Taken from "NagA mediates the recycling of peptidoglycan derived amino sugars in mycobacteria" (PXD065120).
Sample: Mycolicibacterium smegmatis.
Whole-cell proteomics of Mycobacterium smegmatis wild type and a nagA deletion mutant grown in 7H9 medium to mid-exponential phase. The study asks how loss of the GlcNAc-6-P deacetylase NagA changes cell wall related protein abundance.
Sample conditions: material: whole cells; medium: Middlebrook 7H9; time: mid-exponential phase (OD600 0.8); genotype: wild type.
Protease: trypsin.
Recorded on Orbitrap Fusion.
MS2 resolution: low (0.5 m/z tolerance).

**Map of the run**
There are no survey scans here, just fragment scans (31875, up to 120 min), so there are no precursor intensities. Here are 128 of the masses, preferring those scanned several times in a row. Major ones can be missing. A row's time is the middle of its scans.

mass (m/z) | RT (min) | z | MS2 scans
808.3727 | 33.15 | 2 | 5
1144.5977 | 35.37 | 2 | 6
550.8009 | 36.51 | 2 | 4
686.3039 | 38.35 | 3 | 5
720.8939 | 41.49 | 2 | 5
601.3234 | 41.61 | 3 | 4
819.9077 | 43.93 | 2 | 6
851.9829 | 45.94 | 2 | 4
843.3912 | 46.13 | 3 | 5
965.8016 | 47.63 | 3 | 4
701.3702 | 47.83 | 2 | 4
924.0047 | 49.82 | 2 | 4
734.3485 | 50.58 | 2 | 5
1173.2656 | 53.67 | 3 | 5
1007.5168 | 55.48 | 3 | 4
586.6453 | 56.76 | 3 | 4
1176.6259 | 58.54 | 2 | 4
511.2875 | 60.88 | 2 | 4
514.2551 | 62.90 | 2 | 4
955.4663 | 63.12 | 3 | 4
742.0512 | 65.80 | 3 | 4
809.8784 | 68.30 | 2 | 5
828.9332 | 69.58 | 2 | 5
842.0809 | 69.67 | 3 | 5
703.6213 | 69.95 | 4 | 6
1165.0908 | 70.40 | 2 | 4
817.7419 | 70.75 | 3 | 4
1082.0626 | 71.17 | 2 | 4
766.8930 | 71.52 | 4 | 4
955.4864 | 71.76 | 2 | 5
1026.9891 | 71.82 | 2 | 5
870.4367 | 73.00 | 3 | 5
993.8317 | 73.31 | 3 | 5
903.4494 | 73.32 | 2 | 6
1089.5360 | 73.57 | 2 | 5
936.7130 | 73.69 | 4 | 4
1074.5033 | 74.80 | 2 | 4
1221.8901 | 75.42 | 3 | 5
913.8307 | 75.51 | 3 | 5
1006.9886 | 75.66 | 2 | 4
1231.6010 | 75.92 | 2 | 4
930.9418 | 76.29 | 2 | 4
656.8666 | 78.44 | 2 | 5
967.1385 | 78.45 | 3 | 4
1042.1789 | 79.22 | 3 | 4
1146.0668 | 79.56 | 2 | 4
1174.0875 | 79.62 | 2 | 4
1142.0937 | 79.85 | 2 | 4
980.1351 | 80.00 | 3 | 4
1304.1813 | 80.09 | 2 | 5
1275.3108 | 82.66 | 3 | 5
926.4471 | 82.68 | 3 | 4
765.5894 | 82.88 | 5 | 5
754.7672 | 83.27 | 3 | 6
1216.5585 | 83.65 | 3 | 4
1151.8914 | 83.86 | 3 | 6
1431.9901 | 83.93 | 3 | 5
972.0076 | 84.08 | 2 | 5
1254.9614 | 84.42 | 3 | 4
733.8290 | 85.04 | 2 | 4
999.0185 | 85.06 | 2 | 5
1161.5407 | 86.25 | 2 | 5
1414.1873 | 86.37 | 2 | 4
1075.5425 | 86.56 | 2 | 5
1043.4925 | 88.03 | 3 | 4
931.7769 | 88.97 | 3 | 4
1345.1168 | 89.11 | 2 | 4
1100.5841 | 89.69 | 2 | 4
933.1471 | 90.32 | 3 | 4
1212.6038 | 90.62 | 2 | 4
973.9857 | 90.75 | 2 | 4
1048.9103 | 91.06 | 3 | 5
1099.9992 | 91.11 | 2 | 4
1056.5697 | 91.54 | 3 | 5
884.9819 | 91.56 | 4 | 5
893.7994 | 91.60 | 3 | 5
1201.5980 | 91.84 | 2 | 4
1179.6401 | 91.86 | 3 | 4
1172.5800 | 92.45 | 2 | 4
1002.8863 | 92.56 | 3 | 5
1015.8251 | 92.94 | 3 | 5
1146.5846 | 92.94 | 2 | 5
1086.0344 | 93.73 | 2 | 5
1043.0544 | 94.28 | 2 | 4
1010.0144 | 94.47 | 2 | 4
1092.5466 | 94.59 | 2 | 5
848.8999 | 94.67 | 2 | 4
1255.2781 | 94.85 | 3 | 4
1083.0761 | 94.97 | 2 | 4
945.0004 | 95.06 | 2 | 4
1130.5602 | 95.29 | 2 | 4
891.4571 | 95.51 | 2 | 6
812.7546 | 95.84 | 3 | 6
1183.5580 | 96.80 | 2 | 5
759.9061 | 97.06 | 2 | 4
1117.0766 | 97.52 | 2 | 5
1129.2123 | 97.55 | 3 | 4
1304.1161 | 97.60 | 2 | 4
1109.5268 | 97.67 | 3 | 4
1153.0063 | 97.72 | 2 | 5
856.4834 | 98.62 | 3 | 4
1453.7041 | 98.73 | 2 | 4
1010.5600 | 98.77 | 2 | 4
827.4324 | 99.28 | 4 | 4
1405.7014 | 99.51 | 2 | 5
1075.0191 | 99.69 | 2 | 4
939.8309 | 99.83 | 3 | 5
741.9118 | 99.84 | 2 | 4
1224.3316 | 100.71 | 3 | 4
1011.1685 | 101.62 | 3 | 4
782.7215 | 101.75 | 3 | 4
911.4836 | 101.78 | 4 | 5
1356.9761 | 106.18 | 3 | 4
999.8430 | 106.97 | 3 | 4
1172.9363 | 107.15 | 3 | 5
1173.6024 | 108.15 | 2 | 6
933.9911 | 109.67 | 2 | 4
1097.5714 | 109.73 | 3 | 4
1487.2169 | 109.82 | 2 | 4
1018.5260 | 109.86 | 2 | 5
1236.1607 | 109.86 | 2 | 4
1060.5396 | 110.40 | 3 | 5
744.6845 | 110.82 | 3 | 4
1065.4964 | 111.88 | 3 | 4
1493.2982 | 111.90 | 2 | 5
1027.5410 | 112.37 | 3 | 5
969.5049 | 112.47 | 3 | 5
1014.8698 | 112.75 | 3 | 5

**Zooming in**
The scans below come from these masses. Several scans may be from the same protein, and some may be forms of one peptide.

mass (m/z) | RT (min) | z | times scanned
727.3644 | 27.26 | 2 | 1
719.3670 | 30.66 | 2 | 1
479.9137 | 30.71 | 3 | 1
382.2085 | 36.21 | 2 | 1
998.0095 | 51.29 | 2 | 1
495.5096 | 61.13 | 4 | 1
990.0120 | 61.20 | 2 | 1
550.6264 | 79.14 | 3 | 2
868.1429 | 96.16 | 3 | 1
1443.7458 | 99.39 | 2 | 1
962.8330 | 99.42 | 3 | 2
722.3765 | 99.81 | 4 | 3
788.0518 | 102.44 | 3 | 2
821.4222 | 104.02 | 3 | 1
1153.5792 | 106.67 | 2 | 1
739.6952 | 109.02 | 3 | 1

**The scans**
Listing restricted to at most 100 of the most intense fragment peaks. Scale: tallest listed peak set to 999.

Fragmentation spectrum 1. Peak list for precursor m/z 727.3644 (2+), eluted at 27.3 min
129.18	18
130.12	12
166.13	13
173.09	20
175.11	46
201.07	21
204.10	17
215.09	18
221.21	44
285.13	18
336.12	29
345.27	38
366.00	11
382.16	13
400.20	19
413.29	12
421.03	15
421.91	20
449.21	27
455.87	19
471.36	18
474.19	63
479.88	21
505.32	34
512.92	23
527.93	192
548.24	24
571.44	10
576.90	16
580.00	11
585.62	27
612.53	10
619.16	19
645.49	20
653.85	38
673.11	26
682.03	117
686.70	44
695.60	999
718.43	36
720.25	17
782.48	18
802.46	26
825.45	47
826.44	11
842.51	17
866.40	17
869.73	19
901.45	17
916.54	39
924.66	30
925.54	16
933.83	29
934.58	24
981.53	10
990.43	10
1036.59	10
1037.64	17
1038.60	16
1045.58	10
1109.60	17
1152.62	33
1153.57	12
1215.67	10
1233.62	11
Peptide call: M(+15.99)HDIVPRDELGR
Estimated probability: 99%
Fragment assignments: 175.11 (y1), 345.27 (y3), 421.91 (y7++), 474.19 (y4), 527.93 (y9++), 585.62 (y10++), 653.85 (y11++), 718.43 (precursor-H2O++), 825.45 (y7-NH3), 826.44 (y7-NH3 M+1), 1152.62 (y10-NH3), 1153.57 (y10-NH3 M+1)

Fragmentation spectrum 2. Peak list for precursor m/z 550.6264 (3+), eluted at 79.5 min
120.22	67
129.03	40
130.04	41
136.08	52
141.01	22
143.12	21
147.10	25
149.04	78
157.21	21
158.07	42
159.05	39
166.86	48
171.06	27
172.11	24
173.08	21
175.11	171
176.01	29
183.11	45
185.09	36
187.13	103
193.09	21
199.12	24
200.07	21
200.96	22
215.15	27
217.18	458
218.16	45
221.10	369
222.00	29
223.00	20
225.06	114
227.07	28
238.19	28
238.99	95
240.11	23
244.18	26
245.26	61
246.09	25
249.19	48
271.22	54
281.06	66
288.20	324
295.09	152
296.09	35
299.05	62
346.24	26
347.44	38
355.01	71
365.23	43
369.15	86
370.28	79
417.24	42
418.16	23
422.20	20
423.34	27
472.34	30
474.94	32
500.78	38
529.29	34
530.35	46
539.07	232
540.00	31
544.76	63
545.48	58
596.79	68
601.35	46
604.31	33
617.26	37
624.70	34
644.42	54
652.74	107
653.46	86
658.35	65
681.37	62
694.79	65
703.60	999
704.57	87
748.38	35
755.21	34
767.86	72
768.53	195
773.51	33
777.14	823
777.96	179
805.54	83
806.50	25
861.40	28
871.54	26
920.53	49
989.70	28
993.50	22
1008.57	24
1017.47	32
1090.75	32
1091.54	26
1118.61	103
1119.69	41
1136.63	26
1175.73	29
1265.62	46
Peptide call: PFTLDRDFIQEIR
Estimated probability: 99%
Fragment assignments: 120.22 (immonium F), 175.11 (y1), 217.18 (a2), 245.26 (b2), 288.20 (y2), 346.24 (b3), 417.24 (y3), 539.07 (y8++), 652.74 (y10++), 658.35 (y5), 703.60 (y11++), 777.14 (y12++), 805.54 (y6), 806.50 (y6 M+1), 920.53 (y7)

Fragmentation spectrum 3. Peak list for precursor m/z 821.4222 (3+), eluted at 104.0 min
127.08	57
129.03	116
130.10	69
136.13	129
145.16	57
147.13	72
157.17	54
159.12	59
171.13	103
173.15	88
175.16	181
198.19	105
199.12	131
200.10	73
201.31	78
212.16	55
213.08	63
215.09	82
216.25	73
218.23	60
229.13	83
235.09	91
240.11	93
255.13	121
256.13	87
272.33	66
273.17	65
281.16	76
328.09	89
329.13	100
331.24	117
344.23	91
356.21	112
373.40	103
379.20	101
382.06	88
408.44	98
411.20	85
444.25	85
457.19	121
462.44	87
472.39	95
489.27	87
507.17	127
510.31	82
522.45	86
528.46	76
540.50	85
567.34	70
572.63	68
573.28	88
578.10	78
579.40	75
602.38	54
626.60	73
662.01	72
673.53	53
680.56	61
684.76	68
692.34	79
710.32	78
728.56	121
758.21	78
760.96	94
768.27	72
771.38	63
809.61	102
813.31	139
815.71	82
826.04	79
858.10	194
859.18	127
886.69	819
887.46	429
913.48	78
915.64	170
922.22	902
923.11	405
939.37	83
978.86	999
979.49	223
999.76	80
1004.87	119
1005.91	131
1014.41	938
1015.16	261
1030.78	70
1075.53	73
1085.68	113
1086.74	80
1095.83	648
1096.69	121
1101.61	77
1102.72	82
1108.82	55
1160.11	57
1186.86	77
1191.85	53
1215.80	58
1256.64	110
Peptide call: GSQYAIAGTVAGLEALEEEIERR
Estimated probability: 99%
Fragment assignments: 127.08 (b2-H2O), 136.13 (immonium Y), 145.16 (b2), 175.16 (y1), 255.13 (b3-H2O), 331.24 (y2), 489.27 (b5-H2O), 507.17 (b5), 510.31 (b11++), 573.28 (y4), 602.38 (b6-H2O), 758.21 (y13++), 815.71 (precursor-H2O+++), 858.10 (y15++), 886.69 (y16++), 922.22 (y17++), 978.86 (y18++), 1014.41 (y19++), 1095.83 (y20++), 1256.64 (y10-NH3)

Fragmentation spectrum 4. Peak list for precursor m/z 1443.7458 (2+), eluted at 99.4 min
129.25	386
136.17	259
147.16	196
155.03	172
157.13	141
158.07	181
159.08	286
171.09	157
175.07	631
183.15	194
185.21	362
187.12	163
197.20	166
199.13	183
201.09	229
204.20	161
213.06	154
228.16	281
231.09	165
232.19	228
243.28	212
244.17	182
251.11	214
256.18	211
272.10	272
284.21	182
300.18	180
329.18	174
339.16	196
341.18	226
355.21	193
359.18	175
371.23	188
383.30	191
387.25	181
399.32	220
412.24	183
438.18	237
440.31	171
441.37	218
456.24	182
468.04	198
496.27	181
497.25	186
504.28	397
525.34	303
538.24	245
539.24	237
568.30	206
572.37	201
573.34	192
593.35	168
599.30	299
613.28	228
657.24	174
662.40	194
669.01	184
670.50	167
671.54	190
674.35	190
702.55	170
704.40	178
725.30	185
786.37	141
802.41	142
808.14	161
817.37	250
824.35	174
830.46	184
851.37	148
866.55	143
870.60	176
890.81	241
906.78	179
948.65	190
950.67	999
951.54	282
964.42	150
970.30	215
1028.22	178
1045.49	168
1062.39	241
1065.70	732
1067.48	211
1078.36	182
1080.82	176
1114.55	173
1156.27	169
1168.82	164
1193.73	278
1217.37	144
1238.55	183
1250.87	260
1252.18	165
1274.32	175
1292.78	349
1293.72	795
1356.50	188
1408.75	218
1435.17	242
Peptide call: LAAIRPSQIDLDDADVKDFVAEISER
Estimated probability: 90%
Fragment assignments: 157.13 (a2 or y1-H2O), 175.07 (y1), 185.21 (b2), 228.16 (a3), 256.18 (b3), 504.28 (y4), 525.34 (b5), 704.40 (y6), 950.67 (y8 or b9), 1065.70 (y9 or b10), 1193.73 (y10), 1292.78 (y11), 1293.72 (b12), 1408.75 (b13)

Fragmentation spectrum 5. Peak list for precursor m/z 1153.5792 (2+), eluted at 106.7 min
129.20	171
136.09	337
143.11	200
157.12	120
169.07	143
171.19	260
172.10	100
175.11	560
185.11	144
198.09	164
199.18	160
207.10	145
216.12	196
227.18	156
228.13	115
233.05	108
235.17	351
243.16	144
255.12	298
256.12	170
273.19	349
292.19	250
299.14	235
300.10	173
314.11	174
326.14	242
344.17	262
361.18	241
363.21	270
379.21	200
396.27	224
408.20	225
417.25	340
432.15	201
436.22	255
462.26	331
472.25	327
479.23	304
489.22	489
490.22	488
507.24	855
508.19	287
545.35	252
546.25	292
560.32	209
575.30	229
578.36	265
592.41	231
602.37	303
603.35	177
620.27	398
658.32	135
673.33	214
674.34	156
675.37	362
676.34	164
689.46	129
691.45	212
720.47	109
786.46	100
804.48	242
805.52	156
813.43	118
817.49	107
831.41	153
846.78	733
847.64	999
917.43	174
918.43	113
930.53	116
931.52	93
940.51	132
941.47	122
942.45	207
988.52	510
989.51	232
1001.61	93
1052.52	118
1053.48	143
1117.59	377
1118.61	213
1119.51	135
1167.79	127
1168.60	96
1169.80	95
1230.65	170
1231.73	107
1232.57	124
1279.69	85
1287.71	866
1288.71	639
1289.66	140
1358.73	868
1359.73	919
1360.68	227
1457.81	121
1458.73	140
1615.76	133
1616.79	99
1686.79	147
Compared with scan 3, the neutral mass is about 156.10 Da lighter. Recurring here: scan 3's b5 and y1. Shifted by that mass: that scan's y4 to 417.25 (y3 here).
Peptide call: GSQYAIAGTVAGLEALEEEIER
Estimated probability: 99%
Fragment assignments: 136.09 (immonium Y), 157.12 (y1-H2O), 175.11 (y1), 255.12 (b3-H2O), 273.19 (b3), 408.20 (a4), 417.25 (y3), 436.22 (b4), 479.23 (a5), 489.22 (b5-H2O), 507.24 (b5), 508.19 (b5 M+1), 546.25 (y4), 592.41 (a6), 602.37 (b6-H2O), 620.27 (b6), 658.32 (y5-NH3), 673.33 (b7-H2O), 675.37 (y5), 676.34 (y5 M+1), 691.45 (b7), 720.47 (a8 or y13-H2O++), 804.48 (y6), 805.52 (y6 M+1), 831.41 (b9-H2O), 917.43 (y7), 918.43 (y7 M+1), 930.53 (b10-H2O), 988.52 (y8), 989.51 (y8 M+1), 1001.61 (b11-H2O), 1117.59 (y9), 1118.61 (y9 M+1), 1230.65 (y10), 1231.73 (y10 M+1), 1287.71 (y11), 1288.71 (y11 M+1), 1358.73 (y12), 1359.73 (y12 M+1), 1457.81 (y13), 1615.76 (y15), 1616.79 (y15 M+1), 1686.79 (y16)

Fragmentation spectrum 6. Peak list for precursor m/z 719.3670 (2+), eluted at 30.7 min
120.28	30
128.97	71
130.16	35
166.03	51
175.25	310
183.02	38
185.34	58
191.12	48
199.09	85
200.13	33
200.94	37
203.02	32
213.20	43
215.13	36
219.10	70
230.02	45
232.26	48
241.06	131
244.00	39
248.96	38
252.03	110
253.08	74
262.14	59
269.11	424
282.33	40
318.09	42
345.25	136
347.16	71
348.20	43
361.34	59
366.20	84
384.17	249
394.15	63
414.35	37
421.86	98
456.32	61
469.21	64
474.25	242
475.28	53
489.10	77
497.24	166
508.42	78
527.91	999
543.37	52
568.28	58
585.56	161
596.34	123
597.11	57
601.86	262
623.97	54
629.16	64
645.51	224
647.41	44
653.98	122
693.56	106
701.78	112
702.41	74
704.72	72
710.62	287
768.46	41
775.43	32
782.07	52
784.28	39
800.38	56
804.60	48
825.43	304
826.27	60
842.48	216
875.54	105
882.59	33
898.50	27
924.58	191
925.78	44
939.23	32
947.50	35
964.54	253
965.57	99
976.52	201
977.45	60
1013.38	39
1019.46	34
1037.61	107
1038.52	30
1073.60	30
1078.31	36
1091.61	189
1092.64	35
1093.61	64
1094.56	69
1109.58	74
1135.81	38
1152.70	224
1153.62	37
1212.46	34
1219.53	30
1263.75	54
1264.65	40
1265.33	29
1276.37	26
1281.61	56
Compared with scan 1, this peptide measures about 15.99 Da lighter. Shared peaks include scan 1's y1, y3, y4, y7++, y9++, y10++ and y11++.
Peptide call: MHDIVPRDELGR
Estimated probability: 99%
Fragment assignments: 175.25 (y1), 215.13 (y2-NH3), 232.26 (y2), 241.06 (a2), 269.11 (b2), 345.25 (y3), 366.20 (b3-H2O), 384.17 (b3), 421.86 (y7++), 456.32 (y4-H2O), 469.21 (a4), 474.25 (y4), 475.28 (y4 M+1), 497.24 (b4), 527.91 (y9++), 568.28 (a5), 585.56 (y10++), 596.34 (b5), 653.98 (y11++), 710.62 (precursor-H2O++), 825.43 (y7-NH3), 826.27 (y7-NH3 M+1), 842.48 (y7), 924.58 (y8-NH3), 925.78 (y8-NH3 M+1), 947.50 (b8-NH3), 964.54 (b8), 965.57 (b8 M+1), 1037.61 (y9-NH3), 1038.52 (y9-NH3 M+1), 1093.61 (b9), 1152.70 (y10-NH3), 1153.62 (y10-NH3 M+1), 1263.75 (b11), 1264.65 (b11 M+1)

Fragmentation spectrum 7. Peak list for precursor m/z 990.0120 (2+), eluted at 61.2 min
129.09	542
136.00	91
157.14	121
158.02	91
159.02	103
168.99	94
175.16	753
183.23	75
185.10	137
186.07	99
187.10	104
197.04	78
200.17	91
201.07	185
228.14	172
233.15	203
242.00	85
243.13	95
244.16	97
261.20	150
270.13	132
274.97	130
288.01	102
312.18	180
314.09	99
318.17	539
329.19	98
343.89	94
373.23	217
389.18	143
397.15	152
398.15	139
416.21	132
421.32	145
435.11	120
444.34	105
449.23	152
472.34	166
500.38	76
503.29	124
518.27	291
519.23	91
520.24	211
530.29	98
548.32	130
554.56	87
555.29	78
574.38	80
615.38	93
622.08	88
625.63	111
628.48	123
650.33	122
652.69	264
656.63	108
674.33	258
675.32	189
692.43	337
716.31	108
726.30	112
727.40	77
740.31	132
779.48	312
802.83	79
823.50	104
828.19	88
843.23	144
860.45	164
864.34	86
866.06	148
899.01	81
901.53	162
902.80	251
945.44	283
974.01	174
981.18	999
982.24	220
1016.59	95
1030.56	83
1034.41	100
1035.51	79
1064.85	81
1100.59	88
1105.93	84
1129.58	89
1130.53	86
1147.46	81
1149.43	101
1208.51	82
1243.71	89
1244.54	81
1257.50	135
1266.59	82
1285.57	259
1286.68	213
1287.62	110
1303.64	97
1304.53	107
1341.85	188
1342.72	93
Peptide call: FLGMVKPGDQVDFRVDR
Estimated probability: 99%
Fragment assignments: 157.14 (y1-H2O), 175.16 (y1), 233.15 (a2), 243.13 (b2-H2O), 261.20 (b2), 318.17 (b3), 389.18 (y3), 421.32 (a4), 449.23 (b4), 520.24 (a5), 530.29 (b5-H2O), 548.32 (b5), 692.43 (y5), 945.44 (b9), 981.18 (precursor-H2O++), 1034.41 (y8), 1035.51 (y8 M+1), 1149.43 (y9), 1303.64 (y11)

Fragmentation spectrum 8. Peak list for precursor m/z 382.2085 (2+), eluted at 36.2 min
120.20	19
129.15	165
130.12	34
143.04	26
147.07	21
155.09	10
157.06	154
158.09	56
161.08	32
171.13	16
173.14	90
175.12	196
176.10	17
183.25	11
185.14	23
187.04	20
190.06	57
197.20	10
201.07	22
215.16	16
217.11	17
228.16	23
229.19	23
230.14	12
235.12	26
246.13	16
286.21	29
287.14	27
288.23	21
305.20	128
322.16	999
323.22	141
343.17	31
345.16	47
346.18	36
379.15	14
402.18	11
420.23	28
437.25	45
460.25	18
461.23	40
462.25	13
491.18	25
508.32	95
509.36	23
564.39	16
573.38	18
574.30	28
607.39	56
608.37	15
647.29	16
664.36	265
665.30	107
Peptide call: VGVADFR
Estimated probability: 99%
Fragment assignments: 129.15 (a2), 157.06 (b2), 175.12 (y1), 228.16 (a3), 305.20 (y2-NH3), 322.16 (y2), 420.23 (y3-NH3), 437.25 (y3), 491.18 (y4-NH3), 508.32 (y4), 509.36 (y4 M+1), 607.39 (y5), 608.37 (y5 M+1), 664.36 (y6), 665.30 (y6 M+1)

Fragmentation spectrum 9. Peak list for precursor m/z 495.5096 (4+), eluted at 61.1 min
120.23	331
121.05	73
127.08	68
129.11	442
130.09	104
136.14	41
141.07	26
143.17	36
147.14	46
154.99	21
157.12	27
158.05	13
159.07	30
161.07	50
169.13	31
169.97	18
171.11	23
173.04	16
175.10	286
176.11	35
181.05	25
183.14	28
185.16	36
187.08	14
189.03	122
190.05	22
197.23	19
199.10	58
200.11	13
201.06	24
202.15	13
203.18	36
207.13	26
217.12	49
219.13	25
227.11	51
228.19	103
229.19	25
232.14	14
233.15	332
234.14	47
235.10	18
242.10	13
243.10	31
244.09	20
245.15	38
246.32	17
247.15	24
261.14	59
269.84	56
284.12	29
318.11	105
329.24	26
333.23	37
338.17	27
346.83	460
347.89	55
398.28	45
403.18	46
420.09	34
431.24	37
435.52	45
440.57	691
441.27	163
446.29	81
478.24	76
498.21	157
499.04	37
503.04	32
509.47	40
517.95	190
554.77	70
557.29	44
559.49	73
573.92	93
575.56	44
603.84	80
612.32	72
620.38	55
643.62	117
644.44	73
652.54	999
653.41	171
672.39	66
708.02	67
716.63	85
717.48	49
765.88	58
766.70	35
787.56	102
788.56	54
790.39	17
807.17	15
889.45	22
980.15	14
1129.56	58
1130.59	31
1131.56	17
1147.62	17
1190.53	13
Same neutral mass as scan 7, in a different charge state and at about the same time. Shared peaks include scan 7's b2, b3 and y1.
Peptide call: FLGMVKPGDQVDFRVDR
Estimated probability: 99%
Fragment assignments: 120.23 (immonium F), 157.12 (y1-H2O), 175.10 (y1), 233.15 (a2), 243.10 (b2-H2O), 261.14 (b2), 318.11 (b3), 346.83 (y5++), 431.24 (b4-H2O), 517.95 (y8++), 573.92 (y15+++), 603.84 (y10++), 652.54 (y11++), 716.63 (y12++), 765.88 (y13++)

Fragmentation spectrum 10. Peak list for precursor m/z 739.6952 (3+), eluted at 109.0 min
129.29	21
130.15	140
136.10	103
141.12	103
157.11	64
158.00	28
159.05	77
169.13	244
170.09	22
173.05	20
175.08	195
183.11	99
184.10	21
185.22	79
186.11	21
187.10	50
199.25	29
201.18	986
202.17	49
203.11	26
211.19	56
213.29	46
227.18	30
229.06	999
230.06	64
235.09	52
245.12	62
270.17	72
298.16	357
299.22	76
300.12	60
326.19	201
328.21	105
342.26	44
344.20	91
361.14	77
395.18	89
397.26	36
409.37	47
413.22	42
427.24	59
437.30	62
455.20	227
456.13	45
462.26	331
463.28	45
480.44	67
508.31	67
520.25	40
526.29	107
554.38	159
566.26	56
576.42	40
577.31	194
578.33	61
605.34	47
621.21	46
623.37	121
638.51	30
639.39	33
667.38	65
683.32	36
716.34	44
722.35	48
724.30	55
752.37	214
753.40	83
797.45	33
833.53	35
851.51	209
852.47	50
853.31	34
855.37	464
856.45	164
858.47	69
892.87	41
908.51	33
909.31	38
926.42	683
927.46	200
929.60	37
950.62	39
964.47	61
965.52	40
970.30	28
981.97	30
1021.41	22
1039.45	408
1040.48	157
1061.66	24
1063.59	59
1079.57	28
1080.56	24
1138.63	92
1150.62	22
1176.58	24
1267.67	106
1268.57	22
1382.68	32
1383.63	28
Peptide call: DLVPAEPLDEVLADYDTWR
Estimated probability: 99%
Fragment assignments: 136.10 (immonium Y), 157.11 (y1-H2O), 159.05 (immonium W), 175.08 (y1), 201.18 (a2), 211.19 (b2-H2O), 229.06 (b2), 328.21 (b3), 344.20 (y2-NH3), 361.14 (y2), 462.26 (y3), 463.28 (y3 M+1), 577.31 (y4), 578.33 (y4 M+1), 855.37 (y6), 856.45 (y6 M+1), 926.42 (y7), 927.46 (y7 M+1), 950.62 (b9), 1039.45 (y8), 1040.48 (y8 M+1), 1079.57 (b10), 1080.56 (b10 M+1), 1138.63 (y9), 1267.67 (y10), 1268.57 (y10 M+1), 1382.68 (y11), 1383.63 (y11 M+1)

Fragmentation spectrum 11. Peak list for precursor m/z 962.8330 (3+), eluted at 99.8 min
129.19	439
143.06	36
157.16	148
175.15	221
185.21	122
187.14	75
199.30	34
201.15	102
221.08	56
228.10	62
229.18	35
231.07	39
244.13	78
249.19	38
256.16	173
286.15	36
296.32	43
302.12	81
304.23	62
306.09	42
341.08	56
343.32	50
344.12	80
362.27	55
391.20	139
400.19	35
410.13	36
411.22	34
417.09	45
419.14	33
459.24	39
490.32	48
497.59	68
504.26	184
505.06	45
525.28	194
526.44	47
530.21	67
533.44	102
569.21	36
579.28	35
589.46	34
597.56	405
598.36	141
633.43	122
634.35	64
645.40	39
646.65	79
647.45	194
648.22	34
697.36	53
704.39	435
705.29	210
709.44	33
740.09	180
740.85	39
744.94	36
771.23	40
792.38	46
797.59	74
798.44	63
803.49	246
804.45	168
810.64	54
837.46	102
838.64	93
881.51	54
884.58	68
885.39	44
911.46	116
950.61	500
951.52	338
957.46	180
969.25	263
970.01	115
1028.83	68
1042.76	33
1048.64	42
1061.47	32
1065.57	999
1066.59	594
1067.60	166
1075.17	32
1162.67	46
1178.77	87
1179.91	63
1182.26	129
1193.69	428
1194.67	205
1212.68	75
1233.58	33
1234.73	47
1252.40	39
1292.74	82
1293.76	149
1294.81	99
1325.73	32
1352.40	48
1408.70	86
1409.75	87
Same neutral mass as scan 4, at another charge and at about the same time. Shared peaks include that scan's b5, b12, b13, y1, y4, y6, y10 and y11.
Peptide call: LAAIRPSQIDLDDADVKDFVAEISER
Estimated probability: 98%
Fragment assignments: 157.16 (a2 or y1-H2O), 175.15 (y1), 185.21 (b2), 256.16 (b3), 286.15 (y2-H2O), 304.23 (y2), 391.20 (y3), 504.26 (y4), 525.28 (b5), 526.44 (b5 M+1), 533.44 (b10++ or y9++), 597.56 (y10++), 633.43 (y5), 634.35 (y5 M+1), 647.45 (b12++), 704.39 (y6), 705.29 (y6 M+1), 709.44 (b7), 740.09 (y13++), 797.59 (y14++), 803.49 (y7), 837.46 (b8), 911.46 (y16++ or b17++), 950.61 (b9 or y8), 969.25 (b18++ or y17++), 1042.76 (b19++), 1065.57 (y9), 1066.59 (y9 M+1), 1178.77 (b11), 1179.91 (b11 M+1), 1193.69 (y10), 1194.67 (y10 M+1), 1292.74 (y11), 1293.76 (b12), 1294.81 (b12 M+1), 1408.70 (b13), 1409.75 (b13 M+1)

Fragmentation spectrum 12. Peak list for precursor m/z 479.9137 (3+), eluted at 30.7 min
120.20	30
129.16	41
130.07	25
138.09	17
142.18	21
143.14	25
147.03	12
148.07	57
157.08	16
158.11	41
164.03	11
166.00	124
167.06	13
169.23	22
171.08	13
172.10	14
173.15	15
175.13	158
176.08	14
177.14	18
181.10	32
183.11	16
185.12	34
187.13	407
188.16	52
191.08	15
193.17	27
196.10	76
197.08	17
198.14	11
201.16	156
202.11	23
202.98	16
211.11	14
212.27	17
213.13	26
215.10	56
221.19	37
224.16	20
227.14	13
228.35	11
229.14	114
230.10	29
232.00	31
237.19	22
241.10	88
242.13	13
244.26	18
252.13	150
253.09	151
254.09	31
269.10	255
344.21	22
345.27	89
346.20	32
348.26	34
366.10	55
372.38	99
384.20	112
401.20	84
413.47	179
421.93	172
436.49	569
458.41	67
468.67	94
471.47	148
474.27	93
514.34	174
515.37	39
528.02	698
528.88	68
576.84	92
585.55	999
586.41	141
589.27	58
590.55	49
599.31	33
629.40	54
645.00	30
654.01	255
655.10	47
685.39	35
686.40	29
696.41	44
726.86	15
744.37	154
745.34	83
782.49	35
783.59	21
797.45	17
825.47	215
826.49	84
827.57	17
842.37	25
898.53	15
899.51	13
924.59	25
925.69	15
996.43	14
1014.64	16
Same neutral mass as scan 6, in a different charge state and at about the same time. Recurring here: scan 6's y1, y3, y4, y7, y7++, y9++, y10++ and y11++.
Peptide call: MHDIVPRDELGR
Estimated probability: 99%
Fragment assignments: 158.11 (y1-NH3), 175.13 (y1), 215.10 (y2-NH3), 241.10 (a2), 252.13 (b2-NH3), 269.10 (b2), 345.27 (y3), 366.10 (b3-H2O), 384.20 (b3), 421.93 (y7++), 436.49 (y11+++), 471.47 (y8++), 474.27 (y4), 528.02 (y9++), 585.55 (y10++), 589.27 (y5), 654.01 (y11++), 825.47 (y7-NH3), 826.49 (y7-NH3 M+1), 842.37 (y7)

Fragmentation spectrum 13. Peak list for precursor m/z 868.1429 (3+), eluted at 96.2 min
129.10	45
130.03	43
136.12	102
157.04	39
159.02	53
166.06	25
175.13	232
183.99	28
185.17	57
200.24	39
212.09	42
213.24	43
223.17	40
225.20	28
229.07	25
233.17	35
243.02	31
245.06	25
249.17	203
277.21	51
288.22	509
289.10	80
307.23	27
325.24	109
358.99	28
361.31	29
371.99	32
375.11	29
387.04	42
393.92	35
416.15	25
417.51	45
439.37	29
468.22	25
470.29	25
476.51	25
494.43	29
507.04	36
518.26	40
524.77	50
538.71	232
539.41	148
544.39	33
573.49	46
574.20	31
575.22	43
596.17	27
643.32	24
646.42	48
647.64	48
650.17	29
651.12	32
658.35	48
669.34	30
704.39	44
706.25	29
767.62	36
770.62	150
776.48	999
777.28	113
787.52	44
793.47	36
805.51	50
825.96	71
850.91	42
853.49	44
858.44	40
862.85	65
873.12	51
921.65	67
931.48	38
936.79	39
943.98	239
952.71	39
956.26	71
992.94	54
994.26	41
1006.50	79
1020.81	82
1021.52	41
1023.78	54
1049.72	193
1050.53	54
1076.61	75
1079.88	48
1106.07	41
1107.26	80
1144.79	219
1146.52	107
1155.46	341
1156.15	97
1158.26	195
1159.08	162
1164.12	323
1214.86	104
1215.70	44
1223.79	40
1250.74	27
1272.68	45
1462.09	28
Compared with scan 2, the neutral mass is about 952.55 Da heavier. The peaks in common include scan 2's y1, y2, y5, y6 and y8++.
Peptide call: YIPNLVPRPFTLDRDFIQEIR
Estimated probability: 99%
Fragment assignments: 136.12 (immonium Y), 175.13 (y1), 249.17 (a2), 277.21 (b2), 288.22 (y2), 470.29 (b4-H2O), 538.71 (y8++), 658.35 (y5), 776.48 (y19+++), 787.52 (y6-H2O), 805.51 (y6), 1020.81 (b17-H2O++), 1076.61 (y8), 1158.26 (b19++), 1164.12 (y19++), 1214.86 (b20++)

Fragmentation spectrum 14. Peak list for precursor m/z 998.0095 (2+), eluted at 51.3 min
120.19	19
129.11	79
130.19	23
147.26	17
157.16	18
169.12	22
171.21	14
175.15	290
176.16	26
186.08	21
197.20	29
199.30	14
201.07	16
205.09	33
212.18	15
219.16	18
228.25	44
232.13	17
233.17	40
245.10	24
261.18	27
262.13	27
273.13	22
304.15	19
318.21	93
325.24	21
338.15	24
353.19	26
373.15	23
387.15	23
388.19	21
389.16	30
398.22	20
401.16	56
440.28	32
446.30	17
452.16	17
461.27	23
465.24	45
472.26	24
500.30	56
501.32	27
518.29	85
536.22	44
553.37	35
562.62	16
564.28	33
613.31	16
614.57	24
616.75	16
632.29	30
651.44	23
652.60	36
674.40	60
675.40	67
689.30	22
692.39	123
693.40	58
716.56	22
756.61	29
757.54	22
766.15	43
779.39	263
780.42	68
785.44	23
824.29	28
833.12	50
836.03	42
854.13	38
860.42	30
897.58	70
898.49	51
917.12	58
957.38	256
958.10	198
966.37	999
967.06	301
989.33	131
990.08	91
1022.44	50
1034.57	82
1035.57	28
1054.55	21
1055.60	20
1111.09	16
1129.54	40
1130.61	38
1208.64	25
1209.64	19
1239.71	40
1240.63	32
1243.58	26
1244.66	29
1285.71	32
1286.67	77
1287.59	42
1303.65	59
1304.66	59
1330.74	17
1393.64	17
Relative to scan 7, the neutral mass is about 16.00 Da heavier. The peaks in common include scan 7's b2, b3, y1, y3 and y8. Shifted by that mass: scan 7's b4 to 465.24, b5 to 564.28.
Peptide call: FLGM(+15.99)VKPGDQVDFRVDR
Estimated probability: 99%
Fragment assignments: 157.16 (y1-H2O), 175.15 (y1), 233.17 (a2), 261.18 (b2), 273.13 (y2-NH3), 318.21 (b3), 389.16 (y3), 465.24 (b4), 564.28 (b5), 692.39 (y5 or b6), 989.33 (precursor-H2O++), 1034.57 (y8), 1035.57 (y8 M+1)

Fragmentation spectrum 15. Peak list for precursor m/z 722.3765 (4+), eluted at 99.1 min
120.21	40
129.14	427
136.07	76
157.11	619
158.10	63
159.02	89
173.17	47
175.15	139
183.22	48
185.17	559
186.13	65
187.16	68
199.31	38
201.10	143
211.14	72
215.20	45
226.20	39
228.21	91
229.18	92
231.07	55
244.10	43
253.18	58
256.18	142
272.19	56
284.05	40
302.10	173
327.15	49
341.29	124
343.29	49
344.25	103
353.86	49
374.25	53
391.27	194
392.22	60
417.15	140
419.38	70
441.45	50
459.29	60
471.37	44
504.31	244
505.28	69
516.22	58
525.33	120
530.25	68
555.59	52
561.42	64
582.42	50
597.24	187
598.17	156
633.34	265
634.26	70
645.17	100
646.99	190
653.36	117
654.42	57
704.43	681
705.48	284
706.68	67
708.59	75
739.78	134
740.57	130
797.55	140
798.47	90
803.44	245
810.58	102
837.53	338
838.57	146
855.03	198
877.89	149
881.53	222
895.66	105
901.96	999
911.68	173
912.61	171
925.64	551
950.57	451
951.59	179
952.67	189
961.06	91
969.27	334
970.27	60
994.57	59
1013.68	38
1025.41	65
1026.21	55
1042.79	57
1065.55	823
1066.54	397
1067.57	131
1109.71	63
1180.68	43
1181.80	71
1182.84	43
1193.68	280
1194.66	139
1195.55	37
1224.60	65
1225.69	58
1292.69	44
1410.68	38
The same neutral mass as scan 4, in a different charge state and at about the same time. Shared peaks include scan 4's b2, b3, b5, y1, y4, y6, y10 and y11.
Peptide call: LAAIRPSQIDLDDADVKDFVAEISER
Estimated probability: 99%
Fragment assignments: 120.21 (immonium F), 157.11 (y1-H2O or a2), 175.15 (y1), 185.17 (b2), 228.21 (a3), 256.18 (b3), 341.29 (a4), 374.25 (y3-NH3), 391.27 (y3), 392.22 (y3 M+1), 419.38 (b8++), 504.31 (y4), 505.28 (y4 M+1), 525.33 (b5), 633.34 (y5), 634.26 (y5 M+1), 704.43 (y6), 705.48 (y6 M+1), 739.78 (y13++), 797.55 (y14++), 803.44 (y7), 837.53 (b8), 838.57 (b8 M+1), 855.03 (y15++), 877.89 (y23+++), 911.68 (b17++ or y16++), 950.57 (y8 or b9), 969.27 (b18++ or y17++), 1042.79 (b19++), 1065.55 (y9), 1066.54 (y9 M+1), 1181.80 (y21++), 1193.68 (y10), 1194.66 (y10 M+1), 1292.69 (y11)

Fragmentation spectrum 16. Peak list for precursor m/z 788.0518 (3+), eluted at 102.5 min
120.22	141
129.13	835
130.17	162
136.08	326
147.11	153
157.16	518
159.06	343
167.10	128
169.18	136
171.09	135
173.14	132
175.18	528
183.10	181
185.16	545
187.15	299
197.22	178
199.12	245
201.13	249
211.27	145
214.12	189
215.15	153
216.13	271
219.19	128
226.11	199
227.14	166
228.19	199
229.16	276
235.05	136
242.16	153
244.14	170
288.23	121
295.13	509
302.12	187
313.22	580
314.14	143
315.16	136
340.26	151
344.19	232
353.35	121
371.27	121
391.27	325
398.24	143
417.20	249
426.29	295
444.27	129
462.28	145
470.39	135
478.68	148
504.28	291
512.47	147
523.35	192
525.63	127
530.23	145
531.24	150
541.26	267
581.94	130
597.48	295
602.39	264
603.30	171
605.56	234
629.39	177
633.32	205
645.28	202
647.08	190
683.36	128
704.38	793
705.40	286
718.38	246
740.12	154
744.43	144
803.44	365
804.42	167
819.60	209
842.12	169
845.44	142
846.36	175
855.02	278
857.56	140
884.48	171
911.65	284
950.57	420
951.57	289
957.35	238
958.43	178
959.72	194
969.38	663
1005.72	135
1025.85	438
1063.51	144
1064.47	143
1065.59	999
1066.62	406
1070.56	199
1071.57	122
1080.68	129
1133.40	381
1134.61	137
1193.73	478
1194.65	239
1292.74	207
Against scan 15, this peptide measures about 524.34 Da lighter. Recurring here: that scan's y5, y6, y7, y9, y10, y11, y13++ and y15++. Shifted by that mass: that scan's b8 to 313.22 (b3 here).
Peptide call: PSQIDLDDADVKDFVAEISER
Estimated probability: 99%
Fragment assignments: 120.22 (immonium F), 157.16 (a2 or y1-H2O), 167.10 (b2-H2O), 175.18 (y1), 185.16 (b2), 313.22 (b3), 391.27 (y3), 426.29 (b4), 504.28 (y4), 523.35 (b5-H2O), 541.26 (b5), 597.48 (y10++), 633.32 (y5), 647.08 (y11++), 704.38 (y6), 705.40 (y6 M+1), 740.12 (y13++), 803.44 (y7), 804.42 (y7 M+1), 855.02 (y15++), 884.48 (b8), 911.65 (y16++), 950.57 (y8), 951.57 (y8 M+1), 969.38 (y17++), 1025.85 (y18++), 1065.59 (y9), 1066.62 (y9 M+1), 1070.56 (b10), 1071.57 (b10 M+1), 1133.40 (y20++), 1193.73 (y10), 1194.65 (y10 M+1), 1292.74 (y11)

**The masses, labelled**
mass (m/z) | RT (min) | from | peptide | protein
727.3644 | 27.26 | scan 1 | M(+15.99)HDIVPRDELGR | Fatty acid synthase (I7GCU8)
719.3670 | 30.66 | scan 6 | MHDIVPRDELGR | Fatty acid synthase (I7GCU8)
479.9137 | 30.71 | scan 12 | MHDIVPRDELGR | Fatty acid synthase (I7GCU8)
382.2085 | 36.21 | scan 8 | VGVADFR | Fatty acid synthase (I7GCU8)
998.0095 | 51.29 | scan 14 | FLGM(+15.99)VKPGDQVDFRVDR | Fatty acid synthase (I7GCU8)
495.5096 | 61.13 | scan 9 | FLGMVKPGDQVDFRVDR | Fatty acid synthase (I7GCU8)
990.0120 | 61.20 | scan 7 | FLGMVKPGDQVDFRVDR | Fatty acid synthase (I7GCU8)
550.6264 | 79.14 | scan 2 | PFTLDRDFIQEIR | Fatty acid synthase (I7GCU8)
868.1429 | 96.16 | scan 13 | YIPNLVPRPFTLDRDFIQEIR | Fatty acid synthase (I7GCU8)
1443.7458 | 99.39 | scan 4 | LAAIRPSQIDLDDADVKDFVAEISER | Fatty acid synthase (I7GCU8)
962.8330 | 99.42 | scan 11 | LAAIRPSQIDLDDADVKDFVAEISER | Fatty acid synthase (I7GCU8)
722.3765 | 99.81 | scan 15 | LAAIRPSQIDLDDADVKDFVAEISER | Fatty acid synthase (I7GCU8)
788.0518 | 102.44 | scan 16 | PSQIDLDDADVKDFVAEISER | Fatty acid synthase (I7GCU8)
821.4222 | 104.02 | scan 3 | GSQYAIAGTVAGLEALEEEIERR | Fatty acid synthase (I7GCU8)
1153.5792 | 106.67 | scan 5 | GSQYAIAGTVAGLEALEEEIER | Fatty acid synthase (I7GCU8)
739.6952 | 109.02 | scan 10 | DLVPAEPLDEVLADYDTWR | Fatty acid synthase (I7GCU8)

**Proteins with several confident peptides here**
- Scans 1, 2, 3, 4, 5, 6, 7, 8, 9, 10, 11, 12, 13, 14, 15 and 16: 10 peptides of Fatty acid synthase (MSMEI_4637, I7GCU8). These scans cover residues 1299-1315, 1484-1495, 1500-1525, 1539-1561, 1588-1594 and 1614-1653 of its 3089 residues.